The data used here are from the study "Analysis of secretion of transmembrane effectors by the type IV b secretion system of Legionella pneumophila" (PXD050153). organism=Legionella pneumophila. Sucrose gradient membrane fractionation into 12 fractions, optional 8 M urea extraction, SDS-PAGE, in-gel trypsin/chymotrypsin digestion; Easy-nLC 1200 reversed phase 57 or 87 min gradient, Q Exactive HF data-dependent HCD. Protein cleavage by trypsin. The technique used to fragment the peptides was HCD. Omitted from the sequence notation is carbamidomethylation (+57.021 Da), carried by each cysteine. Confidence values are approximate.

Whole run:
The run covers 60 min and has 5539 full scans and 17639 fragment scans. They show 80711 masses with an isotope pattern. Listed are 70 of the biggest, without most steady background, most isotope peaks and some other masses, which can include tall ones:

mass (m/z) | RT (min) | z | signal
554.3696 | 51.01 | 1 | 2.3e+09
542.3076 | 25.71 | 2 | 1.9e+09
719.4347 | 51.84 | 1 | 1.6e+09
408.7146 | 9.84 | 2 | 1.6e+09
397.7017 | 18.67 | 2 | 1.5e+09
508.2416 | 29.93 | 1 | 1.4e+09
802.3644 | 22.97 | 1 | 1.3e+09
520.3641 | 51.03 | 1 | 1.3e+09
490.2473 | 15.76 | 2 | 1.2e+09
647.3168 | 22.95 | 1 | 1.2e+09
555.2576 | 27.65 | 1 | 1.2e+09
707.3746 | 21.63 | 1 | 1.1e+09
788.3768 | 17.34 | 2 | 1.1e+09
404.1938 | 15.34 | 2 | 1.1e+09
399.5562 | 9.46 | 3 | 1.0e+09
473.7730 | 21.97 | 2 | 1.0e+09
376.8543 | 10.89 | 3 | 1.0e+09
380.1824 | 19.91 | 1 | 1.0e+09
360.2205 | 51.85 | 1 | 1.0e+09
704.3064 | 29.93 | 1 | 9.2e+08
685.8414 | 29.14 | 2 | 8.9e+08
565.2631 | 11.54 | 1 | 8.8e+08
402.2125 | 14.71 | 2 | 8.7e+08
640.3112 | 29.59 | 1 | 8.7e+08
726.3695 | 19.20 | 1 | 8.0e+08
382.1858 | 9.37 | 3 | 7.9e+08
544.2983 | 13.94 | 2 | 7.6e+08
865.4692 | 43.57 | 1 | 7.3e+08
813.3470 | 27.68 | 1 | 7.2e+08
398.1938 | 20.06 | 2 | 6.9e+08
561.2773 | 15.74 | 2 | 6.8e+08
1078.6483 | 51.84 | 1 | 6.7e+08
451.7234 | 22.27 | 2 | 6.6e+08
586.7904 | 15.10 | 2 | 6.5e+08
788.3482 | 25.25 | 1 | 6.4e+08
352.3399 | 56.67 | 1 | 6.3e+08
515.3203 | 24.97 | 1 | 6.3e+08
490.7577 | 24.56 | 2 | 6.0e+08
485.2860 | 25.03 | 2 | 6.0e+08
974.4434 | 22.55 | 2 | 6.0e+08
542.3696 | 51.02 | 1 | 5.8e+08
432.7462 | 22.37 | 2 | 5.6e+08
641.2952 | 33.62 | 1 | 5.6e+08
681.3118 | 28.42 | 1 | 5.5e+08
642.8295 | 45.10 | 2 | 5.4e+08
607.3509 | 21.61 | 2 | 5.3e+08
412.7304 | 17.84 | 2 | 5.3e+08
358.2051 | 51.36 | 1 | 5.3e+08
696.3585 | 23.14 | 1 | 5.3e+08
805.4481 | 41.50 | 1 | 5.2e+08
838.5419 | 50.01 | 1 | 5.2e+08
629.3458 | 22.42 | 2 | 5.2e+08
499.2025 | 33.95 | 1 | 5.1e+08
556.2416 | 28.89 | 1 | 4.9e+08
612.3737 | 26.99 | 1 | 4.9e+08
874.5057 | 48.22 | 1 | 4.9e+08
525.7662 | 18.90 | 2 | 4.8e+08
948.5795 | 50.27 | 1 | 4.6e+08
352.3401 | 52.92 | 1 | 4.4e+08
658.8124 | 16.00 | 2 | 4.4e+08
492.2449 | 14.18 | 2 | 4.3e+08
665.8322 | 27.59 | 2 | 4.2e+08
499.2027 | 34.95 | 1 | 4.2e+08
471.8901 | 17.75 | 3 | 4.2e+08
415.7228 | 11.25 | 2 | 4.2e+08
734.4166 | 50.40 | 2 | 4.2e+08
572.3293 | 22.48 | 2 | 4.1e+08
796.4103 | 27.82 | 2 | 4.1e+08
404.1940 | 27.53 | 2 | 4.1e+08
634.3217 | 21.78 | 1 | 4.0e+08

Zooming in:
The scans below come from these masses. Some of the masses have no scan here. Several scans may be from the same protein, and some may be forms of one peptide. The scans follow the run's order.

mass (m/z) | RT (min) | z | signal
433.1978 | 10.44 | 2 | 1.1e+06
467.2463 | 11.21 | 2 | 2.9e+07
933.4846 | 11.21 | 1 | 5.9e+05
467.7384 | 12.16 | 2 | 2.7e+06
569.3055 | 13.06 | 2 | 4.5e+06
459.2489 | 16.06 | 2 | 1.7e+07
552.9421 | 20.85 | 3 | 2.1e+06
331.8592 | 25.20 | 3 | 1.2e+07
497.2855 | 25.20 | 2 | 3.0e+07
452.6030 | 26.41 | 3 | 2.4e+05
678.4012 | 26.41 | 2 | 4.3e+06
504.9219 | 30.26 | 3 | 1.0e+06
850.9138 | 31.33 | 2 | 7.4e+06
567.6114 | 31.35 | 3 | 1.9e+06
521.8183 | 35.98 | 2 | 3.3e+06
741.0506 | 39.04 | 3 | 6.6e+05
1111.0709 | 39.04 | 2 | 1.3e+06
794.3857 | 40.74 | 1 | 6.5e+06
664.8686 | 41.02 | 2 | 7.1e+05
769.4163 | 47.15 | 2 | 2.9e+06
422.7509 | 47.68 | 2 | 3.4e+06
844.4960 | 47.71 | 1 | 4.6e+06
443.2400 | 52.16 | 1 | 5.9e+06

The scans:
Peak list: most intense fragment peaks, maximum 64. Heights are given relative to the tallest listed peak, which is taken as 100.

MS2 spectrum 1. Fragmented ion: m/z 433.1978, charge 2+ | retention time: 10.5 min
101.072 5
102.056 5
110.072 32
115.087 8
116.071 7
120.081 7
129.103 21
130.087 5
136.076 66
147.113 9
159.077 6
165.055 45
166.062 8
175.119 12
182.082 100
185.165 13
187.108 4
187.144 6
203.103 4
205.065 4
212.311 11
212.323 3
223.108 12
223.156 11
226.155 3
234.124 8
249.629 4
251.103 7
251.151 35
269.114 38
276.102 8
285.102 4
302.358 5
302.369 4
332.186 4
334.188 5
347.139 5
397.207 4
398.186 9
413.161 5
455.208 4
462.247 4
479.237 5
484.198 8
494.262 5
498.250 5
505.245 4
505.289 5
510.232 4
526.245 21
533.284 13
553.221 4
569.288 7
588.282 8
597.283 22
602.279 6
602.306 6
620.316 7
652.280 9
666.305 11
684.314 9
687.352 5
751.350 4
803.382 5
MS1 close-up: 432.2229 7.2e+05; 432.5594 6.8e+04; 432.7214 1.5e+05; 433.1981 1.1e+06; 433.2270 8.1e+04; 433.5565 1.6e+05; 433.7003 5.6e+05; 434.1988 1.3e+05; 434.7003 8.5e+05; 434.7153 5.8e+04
Peak annotations: y1 (182.08), y2 (269.11), b2 (251.15), b3 (398.19), b4 (455.21), b5 (526.25), b6 (597.28), b7 (684.31), y2-H2O (251.10), b3-CH4SO (334.19), b5-CH4SO (462.25), b6-CH4SO (533.28), b7-CH4SO (620.32), b7-H2O (666.31), a2 (223.16), a5 (498.25), a6 (569.29), AS internal (159.08), M[Oxidation]G internal (205.07), M[Oxidation]GA internal (276.10), HM[Oxidation] internal (285.10), M[Oxidation]GAA internal (347.14), HM[Oxidation]GA internal (413.16), immonium H (110.07), immonium Y (136.08)
Assignment: IHM[Oxidation]GAASY
Confidence in the match: confident, 99%
Protein: Two component histidine kinase, GGDEF domain protein/EAL domain protein (csrD, A0A378K697)

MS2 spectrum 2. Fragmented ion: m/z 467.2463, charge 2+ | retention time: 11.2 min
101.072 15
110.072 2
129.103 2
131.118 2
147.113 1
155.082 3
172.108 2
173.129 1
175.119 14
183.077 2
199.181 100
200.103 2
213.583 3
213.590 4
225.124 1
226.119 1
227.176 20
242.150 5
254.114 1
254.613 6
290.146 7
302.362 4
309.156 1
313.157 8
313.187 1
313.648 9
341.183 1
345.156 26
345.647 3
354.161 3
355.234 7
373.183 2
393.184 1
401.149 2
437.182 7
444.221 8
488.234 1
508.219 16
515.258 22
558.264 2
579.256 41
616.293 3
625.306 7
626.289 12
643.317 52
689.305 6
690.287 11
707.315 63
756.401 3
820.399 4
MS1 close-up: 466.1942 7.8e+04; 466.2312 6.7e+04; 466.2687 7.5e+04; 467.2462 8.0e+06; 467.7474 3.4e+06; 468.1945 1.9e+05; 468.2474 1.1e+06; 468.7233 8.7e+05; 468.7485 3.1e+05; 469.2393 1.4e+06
Peak annotations: y1 (175.12), y2 (290.15), y3 (437.18), y4 (508.22), y4++ (254.61), y5 (579.26), y6 (707.32), y6++ (354.16), y7 (820.40), b2 (227.18), b3 (355.23), y3-CH4SO (373.18), y4-CH4SO (444.22), y5-CH4SO (515.26), y6-CH4SO (643.32), y6-H2O (689.31), y6-NH3 (690.29), y6-H2O++ (345.16), y6-NH3++ (345.65), y7-CH4SO (756.40), a2 (199.18), QA-CO internal (172.11), QA internal (200.10), IQ internal (242.15), IQA internal (313.19), immonium Q (101.07)
Assignment: LIQAAM[Oxidation]DR
Confidence in the match: confident, 99%
Protein: enoyl-CoA hydratase (JBJ86_02880, A0AAN5PHH2)

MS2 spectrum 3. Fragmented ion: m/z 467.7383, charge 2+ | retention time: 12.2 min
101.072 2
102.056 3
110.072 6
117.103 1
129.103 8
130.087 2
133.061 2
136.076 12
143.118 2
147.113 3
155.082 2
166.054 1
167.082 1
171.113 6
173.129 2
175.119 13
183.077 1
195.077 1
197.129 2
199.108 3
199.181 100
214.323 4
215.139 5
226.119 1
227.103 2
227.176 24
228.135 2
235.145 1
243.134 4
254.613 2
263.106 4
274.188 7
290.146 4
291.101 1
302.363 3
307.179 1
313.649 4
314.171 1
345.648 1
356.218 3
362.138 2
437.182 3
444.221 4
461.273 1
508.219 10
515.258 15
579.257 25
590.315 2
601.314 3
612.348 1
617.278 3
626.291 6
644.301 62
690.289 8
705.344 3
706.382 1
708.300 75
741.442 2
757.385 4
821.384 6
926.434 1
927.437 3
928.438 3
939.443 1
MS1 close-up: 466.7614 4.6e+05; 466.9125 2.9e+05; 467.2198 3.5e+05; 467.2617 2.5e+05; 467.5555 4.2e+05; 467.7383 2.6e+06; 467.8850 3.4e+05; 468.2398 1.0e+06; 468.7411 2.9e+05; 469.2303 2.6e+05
Against scan 2, the neutral mass is about 0.98 Da heavier. Recurring here: that scan's b2, y1, y2, y3, y4, y4++ and y5. Shifted by that mass: that scan's b3 to 356.22, y6 to 708.30, y7 to 821.38.
Peak annotations: y1 (175.12), y2 (290.15), y3 (437.18), y4 (508.22), y4++ (254.61), y5 (579.26), y6 (708.30), y7 (821.38), b2 (227.18), b3 (356.22), y4-CH4SO (444.22), y5-CH4SO (515.26), y6-CH4SO (644.30), y6-H2O (690.29), y6-H2O++ (345.65), y7-CH4SO (757.39), a2 (199.18), IQ[Deamidated]-CO internal (215.14), IQ[Deamidated] internal (243.13), IQ[Deamidated]A internal (314.17)
Assignment: LIQ[Deamidated]AAM[Oxidation]DR
Confidence in the match: confident, 99%
Protein: enoyl-CoA hydratase (JBJ86_02880, A0AAN5PHH2)

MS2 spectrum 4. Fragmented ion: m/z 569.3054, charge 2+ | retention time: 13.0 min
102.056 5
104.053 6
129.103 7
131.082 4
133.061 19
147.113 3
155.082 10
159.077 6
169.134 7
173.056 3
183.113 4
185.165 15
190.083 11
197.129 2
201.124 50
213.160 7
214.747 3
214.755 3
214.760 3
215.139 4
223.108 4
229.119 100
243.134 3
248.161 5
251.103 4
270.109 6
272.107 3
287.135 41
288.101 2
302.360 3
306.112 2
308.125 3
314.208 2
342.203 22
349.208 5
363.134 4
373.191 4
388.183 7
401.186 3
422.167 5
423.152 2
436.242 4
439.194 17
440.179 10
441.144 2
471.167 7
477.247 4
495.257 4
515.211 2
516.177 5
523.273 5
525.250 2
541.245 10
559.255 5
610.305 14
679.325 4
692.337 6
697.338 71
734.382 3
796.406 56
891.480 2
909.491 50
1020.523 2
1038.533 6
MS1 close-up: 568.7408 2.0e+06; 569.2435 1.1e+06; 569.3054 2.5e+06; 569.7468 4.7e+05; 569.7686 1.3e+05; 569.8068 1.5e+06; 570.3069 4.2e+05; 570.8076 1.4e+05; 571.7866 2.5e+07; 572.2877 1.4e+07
Peak annotations: y1 (147.11), y2 (248.16), y3 (349.21), y4 (436.24), y5 (523.27), y6 (610.31), y7 (697.34), y8 (796.41), y9 (909.49), y10 (1038.53), b2 (229.12), b3 (342.20), y1-H2O (129.10), y7-H2O (679.33), y9-H2O (891.48), y10-H2O (1020.52), a2 (201.12), a3 (314.21), IV-CO internal (185.17), IV internal (213.16), EI-CO internal (215.14), EI internal (243.13), immonium E (102.06)
Assignment: VEIVSSSSTTK
Confidence in the match: confident, 99%
Protein: enoyl-CoA hydratase (JBJ86_02880, A0AAN5PHH2)

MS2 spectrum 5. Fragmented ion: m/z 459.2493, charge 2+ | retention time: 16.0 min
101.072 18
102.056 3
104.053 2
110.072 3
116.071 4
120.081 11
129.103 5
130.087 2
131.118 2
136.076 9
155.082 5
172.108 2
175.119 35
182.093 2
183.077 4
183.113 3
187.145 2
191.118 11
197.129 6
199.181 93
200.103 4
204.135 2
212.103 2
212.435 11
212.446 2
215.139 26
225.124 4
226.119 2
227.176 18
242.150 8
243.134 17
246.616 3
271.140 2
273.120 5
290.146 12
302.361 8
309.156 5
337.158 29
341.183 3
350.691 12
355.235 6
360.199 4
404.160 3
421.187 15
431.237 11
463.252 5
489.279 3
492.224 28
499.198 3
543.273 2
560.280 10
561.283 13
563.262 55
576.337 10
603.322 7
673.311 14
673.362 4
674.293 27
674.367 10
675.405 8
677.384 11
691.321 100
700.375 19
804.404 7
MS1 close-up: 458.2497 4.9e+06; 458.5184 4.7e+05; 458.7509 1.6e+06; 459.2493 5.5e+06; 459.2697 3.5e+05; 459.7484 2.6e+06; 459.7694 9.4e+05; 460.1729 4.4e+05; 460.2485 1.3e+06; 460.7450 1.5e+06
Compared with scan 2, this peptide measures about 15.99 Da lighter. The peaks in common include that scan's b2, b3, y1 and y2. Moved by the same mass, divided by the ion's charge: that scan's y3 to 421.19, y4 to 492.22, y4++ to 246.62, y5 to 563.26, y6 to 691.32.
Peak annotations: y1 (175.12), y2 (290.15), y3 (421.19), y4 (492.22), y4++ (246.62), y5 (563.26), y6 (691.32), y7 (804.40), b2 (227.18), b3 (355.24), y2-NH3 (273.12), y3-NH3 (404.16), y6-H2O (673.31), y6-NH3 (674.29), y6-H2O++ (337.16), a2 (199.18), QA-CO internal (172.11), QA internal (200.10), IQ internal (242.15), QAA internal (271.14), immonium Q (101.07), immonium M (104.05)
Assignment: LIQAAMDR
Confidence in the match: confident, 99%
Protein: enoyl-CoA hydratase (JBJ86_02880, A0AAN5PHH2)

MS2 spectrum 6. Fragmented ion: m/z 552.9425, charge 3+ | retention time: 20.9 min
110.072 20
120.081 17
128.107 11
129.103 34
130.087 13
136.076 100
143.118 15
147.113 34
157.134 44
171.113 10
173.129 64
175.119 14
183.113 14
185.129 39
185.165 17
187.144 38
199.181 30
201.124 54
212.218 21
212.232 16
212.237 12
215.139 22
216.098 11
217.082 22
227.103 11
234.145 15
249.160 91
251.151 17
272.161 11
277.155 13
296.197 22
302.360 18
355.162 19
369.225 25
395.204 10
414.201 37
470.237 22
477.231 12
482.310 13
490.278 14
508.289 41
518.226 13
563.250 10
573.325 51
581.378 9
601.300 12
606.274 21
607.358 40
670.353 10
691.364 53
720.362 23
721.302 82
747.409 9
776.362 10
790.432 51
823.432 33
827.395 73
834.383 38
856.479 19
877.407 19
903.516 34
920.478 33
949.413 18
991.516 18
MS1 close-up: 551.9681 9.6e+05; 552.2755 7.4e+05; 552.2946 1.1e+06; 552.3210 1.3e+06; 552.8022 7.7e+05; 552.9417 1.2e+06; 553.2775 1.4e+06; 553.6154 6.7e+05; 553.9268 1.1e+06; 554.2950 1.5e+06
Peak annotations: y1 (147.11), y2 (234.15), y4 (477.23), y5 (606.27), y6 (721.30), y7 (834.38), y8 (949.41), b2 (251.15), b4 (395.20), b5 (508.29), b6 (607.36), b8 (823.43), y1-H2O (129.10), y1-NH3 (130.09), b5-H2O (490.28), immonium H (110.07)
Assignment: LHGSLVTDIDENESK
Confidence in the match: confident, 99%
Protein: Two component histidine kinase, GGDEF domain protein/EAL domain protein (csrD, A0A378K697)

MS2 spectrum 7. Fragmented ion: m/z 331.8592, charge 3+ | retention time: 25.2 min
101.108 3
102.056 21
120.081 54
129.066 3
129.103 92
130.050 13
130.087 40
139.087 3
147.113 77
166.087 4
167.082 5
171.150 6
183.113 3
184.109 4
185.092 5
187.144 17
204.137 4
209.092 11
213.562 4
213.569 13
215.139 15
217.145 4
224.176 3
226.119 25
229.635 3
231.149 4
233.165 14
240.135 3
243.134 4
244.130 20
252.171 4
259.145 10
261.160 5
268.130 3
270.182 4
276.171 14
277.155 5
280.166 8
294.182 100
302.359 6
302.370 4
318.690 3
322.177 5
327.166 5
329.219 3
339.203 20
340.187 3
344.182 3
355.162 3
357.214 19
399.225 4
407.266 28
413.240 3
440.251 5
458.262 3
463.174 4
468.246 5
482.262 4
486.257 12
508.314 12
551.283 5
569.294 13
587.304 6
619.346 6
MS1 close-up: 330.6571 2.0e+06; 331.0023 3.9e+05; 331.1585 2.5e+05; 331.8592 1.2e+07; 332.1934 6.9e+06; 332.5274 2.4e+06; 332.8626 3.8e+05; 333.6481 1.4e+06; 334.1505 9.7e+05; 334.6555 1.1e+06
Peak annotations: y1 (147.11), y2 (294.18), y3 (407.27), y3++ (204.14), y4 (508.31), b2 (244.13), b3 (357.21), b4 (486.26), b5 (587.30), y1-H2O (129.10), y1-NH3 (130.09), y2-H2O (276.17), y2-NH3 (277.16), y5-H2O (619.35), b2-H2O (226.12), b3-H2O (339.20), b3-NH3 (340.19), b4-H2O (468.25), b5-H2O (569.29), a3 (329.22), a4 (458.26), TL-CO internal (187.14), TL internal (215.14), LF-CO internal (233.17), LE internal (243.13), LF internal (261.16), LET internal (344.18), immonium K (101.11), immonium E (102.06), immonium F (120.08)
Assignment: DKLETLFK
Confidence in the match: confident, 99%
Protein: enoyl-CoA hydratase (JBJ86_02880, A0AAN5PHH2)

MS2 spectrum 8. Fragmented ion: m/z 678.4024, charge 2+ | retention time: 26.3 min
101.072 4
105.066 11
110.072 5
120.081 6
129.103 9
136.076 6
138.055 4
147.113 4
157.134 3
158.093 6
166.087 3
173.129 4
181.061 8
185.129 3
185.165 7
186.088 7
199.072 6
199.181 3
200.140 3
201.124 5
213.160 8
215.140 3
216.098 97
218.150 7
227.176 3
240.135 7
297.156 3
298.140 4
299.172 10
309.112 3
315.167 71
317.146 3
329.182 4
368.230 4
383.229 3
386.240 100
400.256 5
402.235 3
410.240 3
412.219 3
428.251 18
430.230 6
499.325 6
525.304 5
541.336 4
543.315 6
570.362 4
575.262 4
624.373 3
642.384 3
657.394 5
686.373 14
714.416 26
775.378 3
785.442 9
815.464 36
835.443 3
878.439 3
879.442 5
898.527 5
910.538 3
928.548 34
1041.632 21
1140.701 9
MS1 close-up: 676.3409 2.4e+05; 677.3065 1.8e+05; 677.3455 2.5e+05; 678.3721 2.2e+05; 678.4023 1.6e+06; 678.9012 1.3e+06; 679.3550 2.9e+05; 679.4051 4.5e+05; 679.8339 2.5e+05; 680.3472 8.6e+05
Peak annotations: y1 (147.11), y2 (218.15), y4 (386.24), y5 (499.33), y6 (570.36), y7 (657.39), y8 (714.42), y9 (815.46), y10 (928.55), y11 (1041.63), y12 (1140.70), b2 (216.10), b3 (315.17), b4 (428.25), b5 (541.34), b6 (642.38), y1-H2O (129.10), y2-H2O (200.14), y2-NH3 (201.12), y4-H2O (368.23), y10-H2O (910.54), b2-NH3 (199.07), b3-H2O (297.16), b3-NH3 (298.14), b4-H2O (410.24), b6-H2O (624.37), a4 (400.26), AI-CO internal (157.13), AI internal (185.13), VI-CO internal (185.17), IL-CO internal (199.18), VI internal (213.16), LT internal (215.14), IL internal (227.18), PAA internal (240.14), TGSA internal (317.15), GSAI internal (329.18), immonium Q (101.07)
Assignment: SQVILTGSAIPAAK
Confidence in the match: confident, 99%
Protein: enoyl-CoA hydratase (JBJ86_02880, A0AAN5PHH2)

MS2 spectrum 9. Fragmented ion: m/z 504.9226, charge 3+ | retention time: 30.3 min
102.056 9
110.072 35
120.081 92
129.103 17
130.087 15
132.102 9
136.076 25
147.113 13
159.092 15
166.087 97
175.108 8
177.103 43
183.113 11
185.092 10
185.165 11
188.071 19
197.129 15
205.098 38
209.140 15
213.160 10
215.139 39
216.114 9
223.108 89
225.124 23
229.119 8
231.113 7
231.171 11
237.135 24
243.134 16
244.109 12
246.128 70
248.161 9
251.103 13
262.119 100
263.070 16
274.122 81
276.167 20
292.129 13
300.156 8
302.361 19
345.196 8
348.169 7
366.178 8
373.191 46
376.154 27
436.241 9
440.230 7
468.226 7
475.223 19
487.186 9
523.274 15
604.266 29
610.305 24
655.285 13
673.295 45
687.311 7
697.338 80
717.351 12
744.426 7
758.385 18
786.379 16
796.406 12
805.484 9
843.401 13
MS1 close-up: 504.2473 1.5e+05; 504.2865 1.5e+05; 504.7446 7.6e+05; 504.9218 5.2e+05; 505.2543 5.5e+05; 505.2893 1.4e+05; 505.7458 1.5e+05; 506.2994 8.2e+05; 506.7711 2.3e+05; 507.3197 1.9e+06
Against scan 4, the neutral mass is about 375.15 Da heavier. Shared peaks include scan 4's y1, y2, y4, y5, y6, y7 and y8. Shifted by that mass: that scan's b2 to 604.27 (b5 here), b3 to 717.35 (b6 here).
Peak annotations: y1 (147.11), y2 (248.16), y3++ (175.11), y4 (436.24), y5 (523.27), y6 (610.31), y7 (697.34), y8 (796.41), b2 (263.07), b3 (376.15), b4 (475.22), b5 (604.27), b6 (717.35), y1-H2O (129.10), y1-NH3 (130.09), immonium E (102.06)
Assignment: M[Oxidation]DLVEIVSSSSTTK
Confidence in the match: confident, 99%
Protein: enoyl-CoA hydratase (JBJ86_02880, A0AAN5PHH2)

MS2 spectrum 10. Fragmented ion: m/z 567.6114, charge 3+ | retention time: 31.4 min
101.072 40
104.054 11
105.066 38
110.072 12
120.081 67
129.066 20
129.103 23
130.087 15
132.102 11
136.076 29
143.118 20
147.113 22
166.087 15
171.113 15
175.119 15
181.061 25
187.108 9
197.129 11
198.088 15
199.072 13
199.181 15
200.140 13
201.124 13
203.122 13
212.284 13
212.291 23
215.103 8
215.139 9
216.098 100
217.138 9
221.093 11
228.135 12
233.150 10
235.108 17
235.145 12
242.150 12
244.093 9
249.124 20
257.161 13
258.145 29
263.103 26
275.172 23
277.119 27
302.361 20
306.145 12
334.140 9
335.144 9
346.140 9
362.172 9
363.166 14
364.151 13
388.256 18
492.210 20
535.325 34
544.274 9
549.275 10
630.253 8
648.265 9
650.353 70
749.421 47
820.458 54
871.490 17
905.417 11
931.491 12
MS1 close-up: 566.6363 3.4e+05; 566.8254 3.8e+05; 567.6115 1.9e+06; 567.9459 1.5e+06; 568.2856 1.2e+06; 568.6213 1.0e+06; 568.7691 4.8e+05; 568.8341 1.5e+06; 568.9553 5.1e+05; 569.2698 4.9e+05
Peak annotations: y1 (147.11), y2 (275.17), y3 (388.26), y4 (535.33), y5 (650.35), y6 (749.42), y7 (820.46), b2 (216.10), b3 (363.17), b4 (492.21), y1-H2O (129.10), y1-NH3 (130.09), y2-H2O (257.16), y2-NH3 (258.15), y8-NH3 (931.49), b2-H2O (198.09), b2-NH3 (199.07), b3-NH3 (346.14), b6-H2O (648.27), AV-CO internal (143.12), AV internal (171.11), VD-CO internal (187.11), VD internal (215.10), DF-CO internal (235.11), LQ internal (242.15), FE-CO internal (249.12), DF internal (263.10), FE internal (277.12), VDF internal (362.17), FES internal (364.15), immonium Q (101.07), immonium F (120.08)
Assignment: SQFESSSQAVDFLQK
Confidence in the match: confident, 99%
Protein: enoyl-CoA hydratase (JBJ86_02880, A0AAN5PHH2)

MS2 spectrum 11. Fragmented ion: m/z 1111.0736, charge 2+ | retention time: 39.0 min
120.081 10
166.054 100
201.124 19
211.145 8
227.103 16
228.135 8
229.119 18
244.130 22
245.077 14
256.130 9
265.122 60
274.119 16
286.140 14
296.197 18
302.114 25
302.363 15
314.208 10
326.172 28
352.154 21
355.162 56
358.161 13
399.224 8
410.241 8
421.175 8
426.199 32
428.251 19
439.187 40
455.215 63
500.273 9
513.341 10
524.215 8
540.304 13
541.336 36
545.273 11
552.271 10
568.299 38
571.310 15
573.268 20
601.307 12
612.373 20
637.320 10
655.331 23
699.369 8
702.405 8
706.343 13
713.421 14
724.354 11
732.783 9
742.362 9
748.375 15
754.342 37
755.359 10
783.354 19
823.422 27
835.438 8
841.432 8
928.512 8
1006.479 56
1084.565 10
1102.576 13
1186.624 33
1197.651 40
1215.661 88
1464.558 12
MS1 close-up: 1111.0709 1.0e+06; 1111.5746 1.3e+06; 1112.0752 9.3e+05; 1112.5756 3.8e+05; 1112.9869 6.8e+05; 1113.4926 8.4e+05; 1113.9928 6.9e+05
Peak annotations: y1 (166.05), y2 (265.12), y3 (352.15), y4 (439.19), y5 (552.27), y9 (1006.48), b2 (244.13), b4 (428.25), b5 (541.34), b6 (612.37), b7 (713.42), b9 (928.51), b11 (1102.58), b12 (1215.66), b16++ (835.44), y2-CH4SO (201.12), y4-H2O (421.18), b2-NH3 (227.10), b4-H2O (410.24), b11-H2O (1084.57), b12-H2O (1197.65), a5 (513.34), IP internal (211.15), LD internal (229.12), DE internal (245.08), PLD internal (326.17), LDE internal (358.16), PLDE internal (455.22), PLDEI internal (568.30), PLDEIS internal (655.33)
Assignment: KDAIIATNTSSIPLDEISSVM[Oxidation]
Confidence in the match: confident, 99%
Protein: enoyl-CoA hydratase (JBJ86_02880, A0AAN5PHH2)

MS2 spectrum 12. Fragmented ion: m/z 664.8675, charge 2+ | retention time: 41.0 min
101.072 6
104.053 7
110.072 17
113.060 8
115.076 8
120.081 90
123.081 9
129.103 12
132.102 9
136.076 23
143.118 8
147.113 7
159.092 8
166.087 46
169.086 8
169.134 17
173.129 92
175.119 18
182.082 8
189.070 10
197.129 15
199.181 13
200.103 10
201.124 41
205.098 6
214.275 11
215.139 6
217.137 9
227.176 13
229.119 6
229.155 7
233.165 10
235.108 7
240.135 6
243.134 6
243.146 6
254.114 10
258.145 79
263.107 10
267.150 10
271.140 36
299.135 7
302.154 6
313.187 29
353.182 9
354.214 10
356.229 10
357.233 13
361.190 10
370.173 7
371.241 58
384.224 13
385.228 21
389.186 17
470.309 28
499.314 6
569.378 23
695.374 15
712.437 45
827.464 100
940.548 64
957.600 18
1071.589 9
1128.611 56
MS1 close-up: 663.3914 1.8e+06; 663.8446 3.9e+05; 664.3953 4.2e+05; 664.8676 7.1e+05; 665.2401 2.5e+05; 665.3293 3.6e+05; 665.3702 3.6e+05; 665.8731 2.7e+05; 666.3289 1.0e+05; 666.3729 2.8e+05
Peak annotations: y1 (175.12), y6 (712.44), y7 (827.46), y8 (940.55), y9 (1071.59), y10 (1128.61), b2 (201.12), b3 (258.15), b4 (389.19), b3-H2O (240.14), a2 (173.13), a4 (361.19), VP-CO internal (169.13), GM internal (189.07), VP internal (197.13), ID internal (229.12), LGM internal (302.15), immonium M (104.05)
Assignment: SLGMIDEVVPIR
Confidence in the match: confident, 99%
Protein: a variant or close relative of enoyl-CoA hydratase (JBJ86_02880, A0AAN5PHH2)

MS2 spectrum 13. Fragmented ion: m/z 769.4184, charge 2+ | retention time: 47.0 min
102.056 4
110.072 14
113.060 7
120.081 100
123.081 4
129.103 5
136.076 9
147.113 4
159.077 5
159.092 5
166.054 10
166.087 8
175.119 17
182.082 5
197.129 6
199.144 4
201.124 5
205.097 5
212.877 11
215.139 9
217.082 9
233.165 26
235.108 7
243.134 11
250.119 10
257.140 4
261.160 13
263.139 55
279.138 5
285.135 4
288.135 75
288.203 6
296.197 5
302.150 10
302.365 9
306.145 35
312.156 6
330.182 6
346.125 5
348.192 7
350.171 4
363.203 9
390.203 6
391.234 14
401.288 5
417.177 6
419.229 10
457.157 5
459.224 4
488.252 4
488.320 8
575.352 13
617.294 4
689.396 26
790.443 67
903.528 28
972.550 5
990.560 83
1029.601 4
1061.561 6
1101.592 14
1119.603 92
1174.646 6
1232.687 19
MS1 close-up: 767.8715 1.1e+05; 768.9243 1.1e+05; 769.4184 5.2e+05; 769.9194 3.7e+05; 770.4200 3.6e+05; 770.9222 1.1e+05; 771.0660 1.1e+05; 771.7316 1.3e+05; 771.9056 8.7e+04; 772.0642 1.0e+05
Peak annotations: y1 (175.12), y2 (288.20), y3 (401.29), y4 (488.32), y5 (575.35), y6 (689.40), y7 (790.44), y8 (903.53), y9 (990.56), y10 (1119.60), y11 (1232.69), b2 (159.08), b3 (306.15), b4 (419.23), y9-H2O (972.55), y10-H2O (1101.59), b3-H2O (288.14), b6-H2O (617.29), a4 (391.23), LT-H2O internal (197.13), SL internal (201.12), LT internal (215.14), ES internal (217.08), FI-CO internal (233.17), SF internal (235.11), IE internal (243.13), FI internal (261.16), SFI-H2O internal (330.18), SFI internal (348.19), FIE internal (390.20), immonium E (102.06), immonium F (120.08)
Assignment: ASFIESLTNSSLLR
Confidence in the match: confident, 99%
Protein: enoyl-CoA hydratase (JBJ86_02880, A0AAN5PHH2)

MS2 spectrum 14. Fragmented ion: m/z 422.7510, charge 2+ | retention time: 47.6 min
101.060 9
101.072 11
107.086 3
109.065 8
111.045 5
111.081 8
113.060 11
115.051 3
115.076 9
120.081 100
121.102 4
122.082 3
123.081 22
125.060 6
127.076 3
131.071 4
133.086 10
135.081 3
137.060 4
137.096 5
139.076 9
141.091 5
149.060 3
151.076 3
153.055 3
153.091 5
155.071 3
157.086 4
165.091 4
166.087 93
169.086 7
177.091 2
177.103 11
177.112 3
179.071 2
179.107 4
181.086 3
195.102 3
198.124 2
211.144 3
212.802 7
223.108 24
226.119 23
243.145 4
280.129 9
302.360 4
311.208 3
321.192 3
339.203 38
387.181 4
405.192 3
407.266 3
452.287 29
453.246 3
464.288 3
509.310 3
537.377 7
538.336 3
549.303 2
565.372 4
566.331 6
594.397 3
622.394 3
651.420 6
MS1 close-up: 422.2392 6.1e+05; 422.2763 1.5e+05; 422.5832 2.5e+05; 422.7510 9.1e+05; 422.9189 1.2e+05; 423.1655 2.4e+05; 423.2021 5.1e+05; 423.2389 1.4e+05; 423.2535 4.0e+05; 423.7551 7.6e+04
Peak annotations: y1 (166.09), y2 (223.11), y3 (280.13), b2 (211.14), b3 (339.20), b4 (452.29), b5 (565.37), b6 (622.39), b3-H2O (321.19), a3 (311.21), a5 (537.38), a6 (594.40), GG internal (115.05), PQ-CO internal (198.12), PQ internal (226.12), PQLIG internal (509.31), PQLIGG internal (566.33), immonium Q (101.07), immonium F (120.08)
Assignment: LPQLIGGF
Confidence in the match: confident, 98%
Protein: enoyl-CoA hydratase (JBJ86_02880, A0AAN5PHH2)

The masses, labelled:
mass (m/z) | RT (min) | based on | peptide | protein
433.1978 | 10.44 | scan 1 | IHM[Oxidation]GAASY | csrD
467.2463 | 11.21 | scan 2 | LIQAAM[Oxidation]DR | enoyl-CoA hydratase (A0AAN5PHH2)
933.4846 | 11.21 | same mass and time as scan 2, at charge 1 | LIQAAM[Oxidation]DR | enoyl-CoA hydratase (A0AAN5PHH2)
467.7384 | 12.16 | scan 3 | LIQ[Deamidated]AAM[Oxidation]DR | enoyl-CoA hydratase (A0AAN5PHH2)
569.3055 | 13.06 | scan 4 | VEIVSSSSTTK | enoyl-CoA hydratase (A0AAN5PHH2)
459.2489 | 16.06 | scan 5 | LIQAAMDR | enoyl-CoA hydratase (A0AAN5PHH2)
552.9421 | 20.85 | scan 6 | LHGSLVTDIDENESK | csrD
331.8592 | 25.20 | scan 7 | DKLETLFK | enoyl-CoA hydratase (A0AAN5PHH2)
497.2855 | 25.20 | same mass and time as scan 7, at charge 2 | DKLETLFK | enoyl-CoA hydratase (A0AAN5PHH2)
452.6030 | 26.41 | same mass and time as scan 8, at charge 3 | SQVILTGSAIPAAK | enoyl-CoA hydratase (A0AAN5PHH2)
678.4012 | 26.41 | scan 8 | SQVILTGSAIPAAK | enoyl-CoA hydratase (A0AAN5PHH2)
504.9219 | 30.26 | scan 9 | M[Oxidation]DLVEIVSSSSTTK | enoyl-CoA hydratase (A0AAN5PHH2)
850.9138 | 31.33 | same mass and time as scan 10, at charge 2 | SQFESSSQAVDFLQK | enoyl-CoA hydratase (A0AAN5PHH2)
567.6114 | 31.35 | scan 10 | SQFESSSQAVDFLQK | enoyl-CoA hydratase (A0AAN5PHH2)
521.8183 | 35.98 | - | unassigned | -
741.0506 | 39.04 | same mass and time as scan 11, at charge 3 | KDAIIATNTSSIPLDEISSVM[Oxidation] | enoyl-CoA hydratase (A0AAN5PHH2)
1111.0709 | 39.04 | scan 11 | KDAIIATNTSSIPLDEISSVM[Oxidation] | enoyl-CoA hydratase (A0AAN5PHH2)
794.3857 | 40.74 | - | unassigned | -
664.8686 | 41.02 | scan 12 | SLGMIDEVVPIR | a variant or close relative of enoyl-CoA hydratase (A0AAN5PHH2)
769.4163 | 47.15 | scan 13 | ASFIESLTNSSLLR | enoyl-CoA hydratase (A0AAN5PHH2)
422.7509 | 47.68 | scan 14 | LPQLIGGF | enoyl-CoA hydratase (A0AAN5PHH2)
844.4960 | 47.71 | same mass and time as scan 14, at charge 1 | LPQLIGGF | enoyl-CoA hydratase (A0AAN5PHH2)
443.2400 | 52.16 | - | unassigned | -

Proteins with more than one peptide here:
- Scans 1 and 6: 2 peptides of Two component histidine kinase, GGDEF domain protein/EAL domain protein (csrD, A0A378K697). These scans cover residues 356-363 and 573-587 of its 639 residues.
- Scans 2, 3, 4, 5, 7, 8, 9, 10, 11, 12, 13 and 14: 10 peptides of enoyl-CoA hydratase (JBJ86_02880, A0AAN5PHH2) or of its close relatives.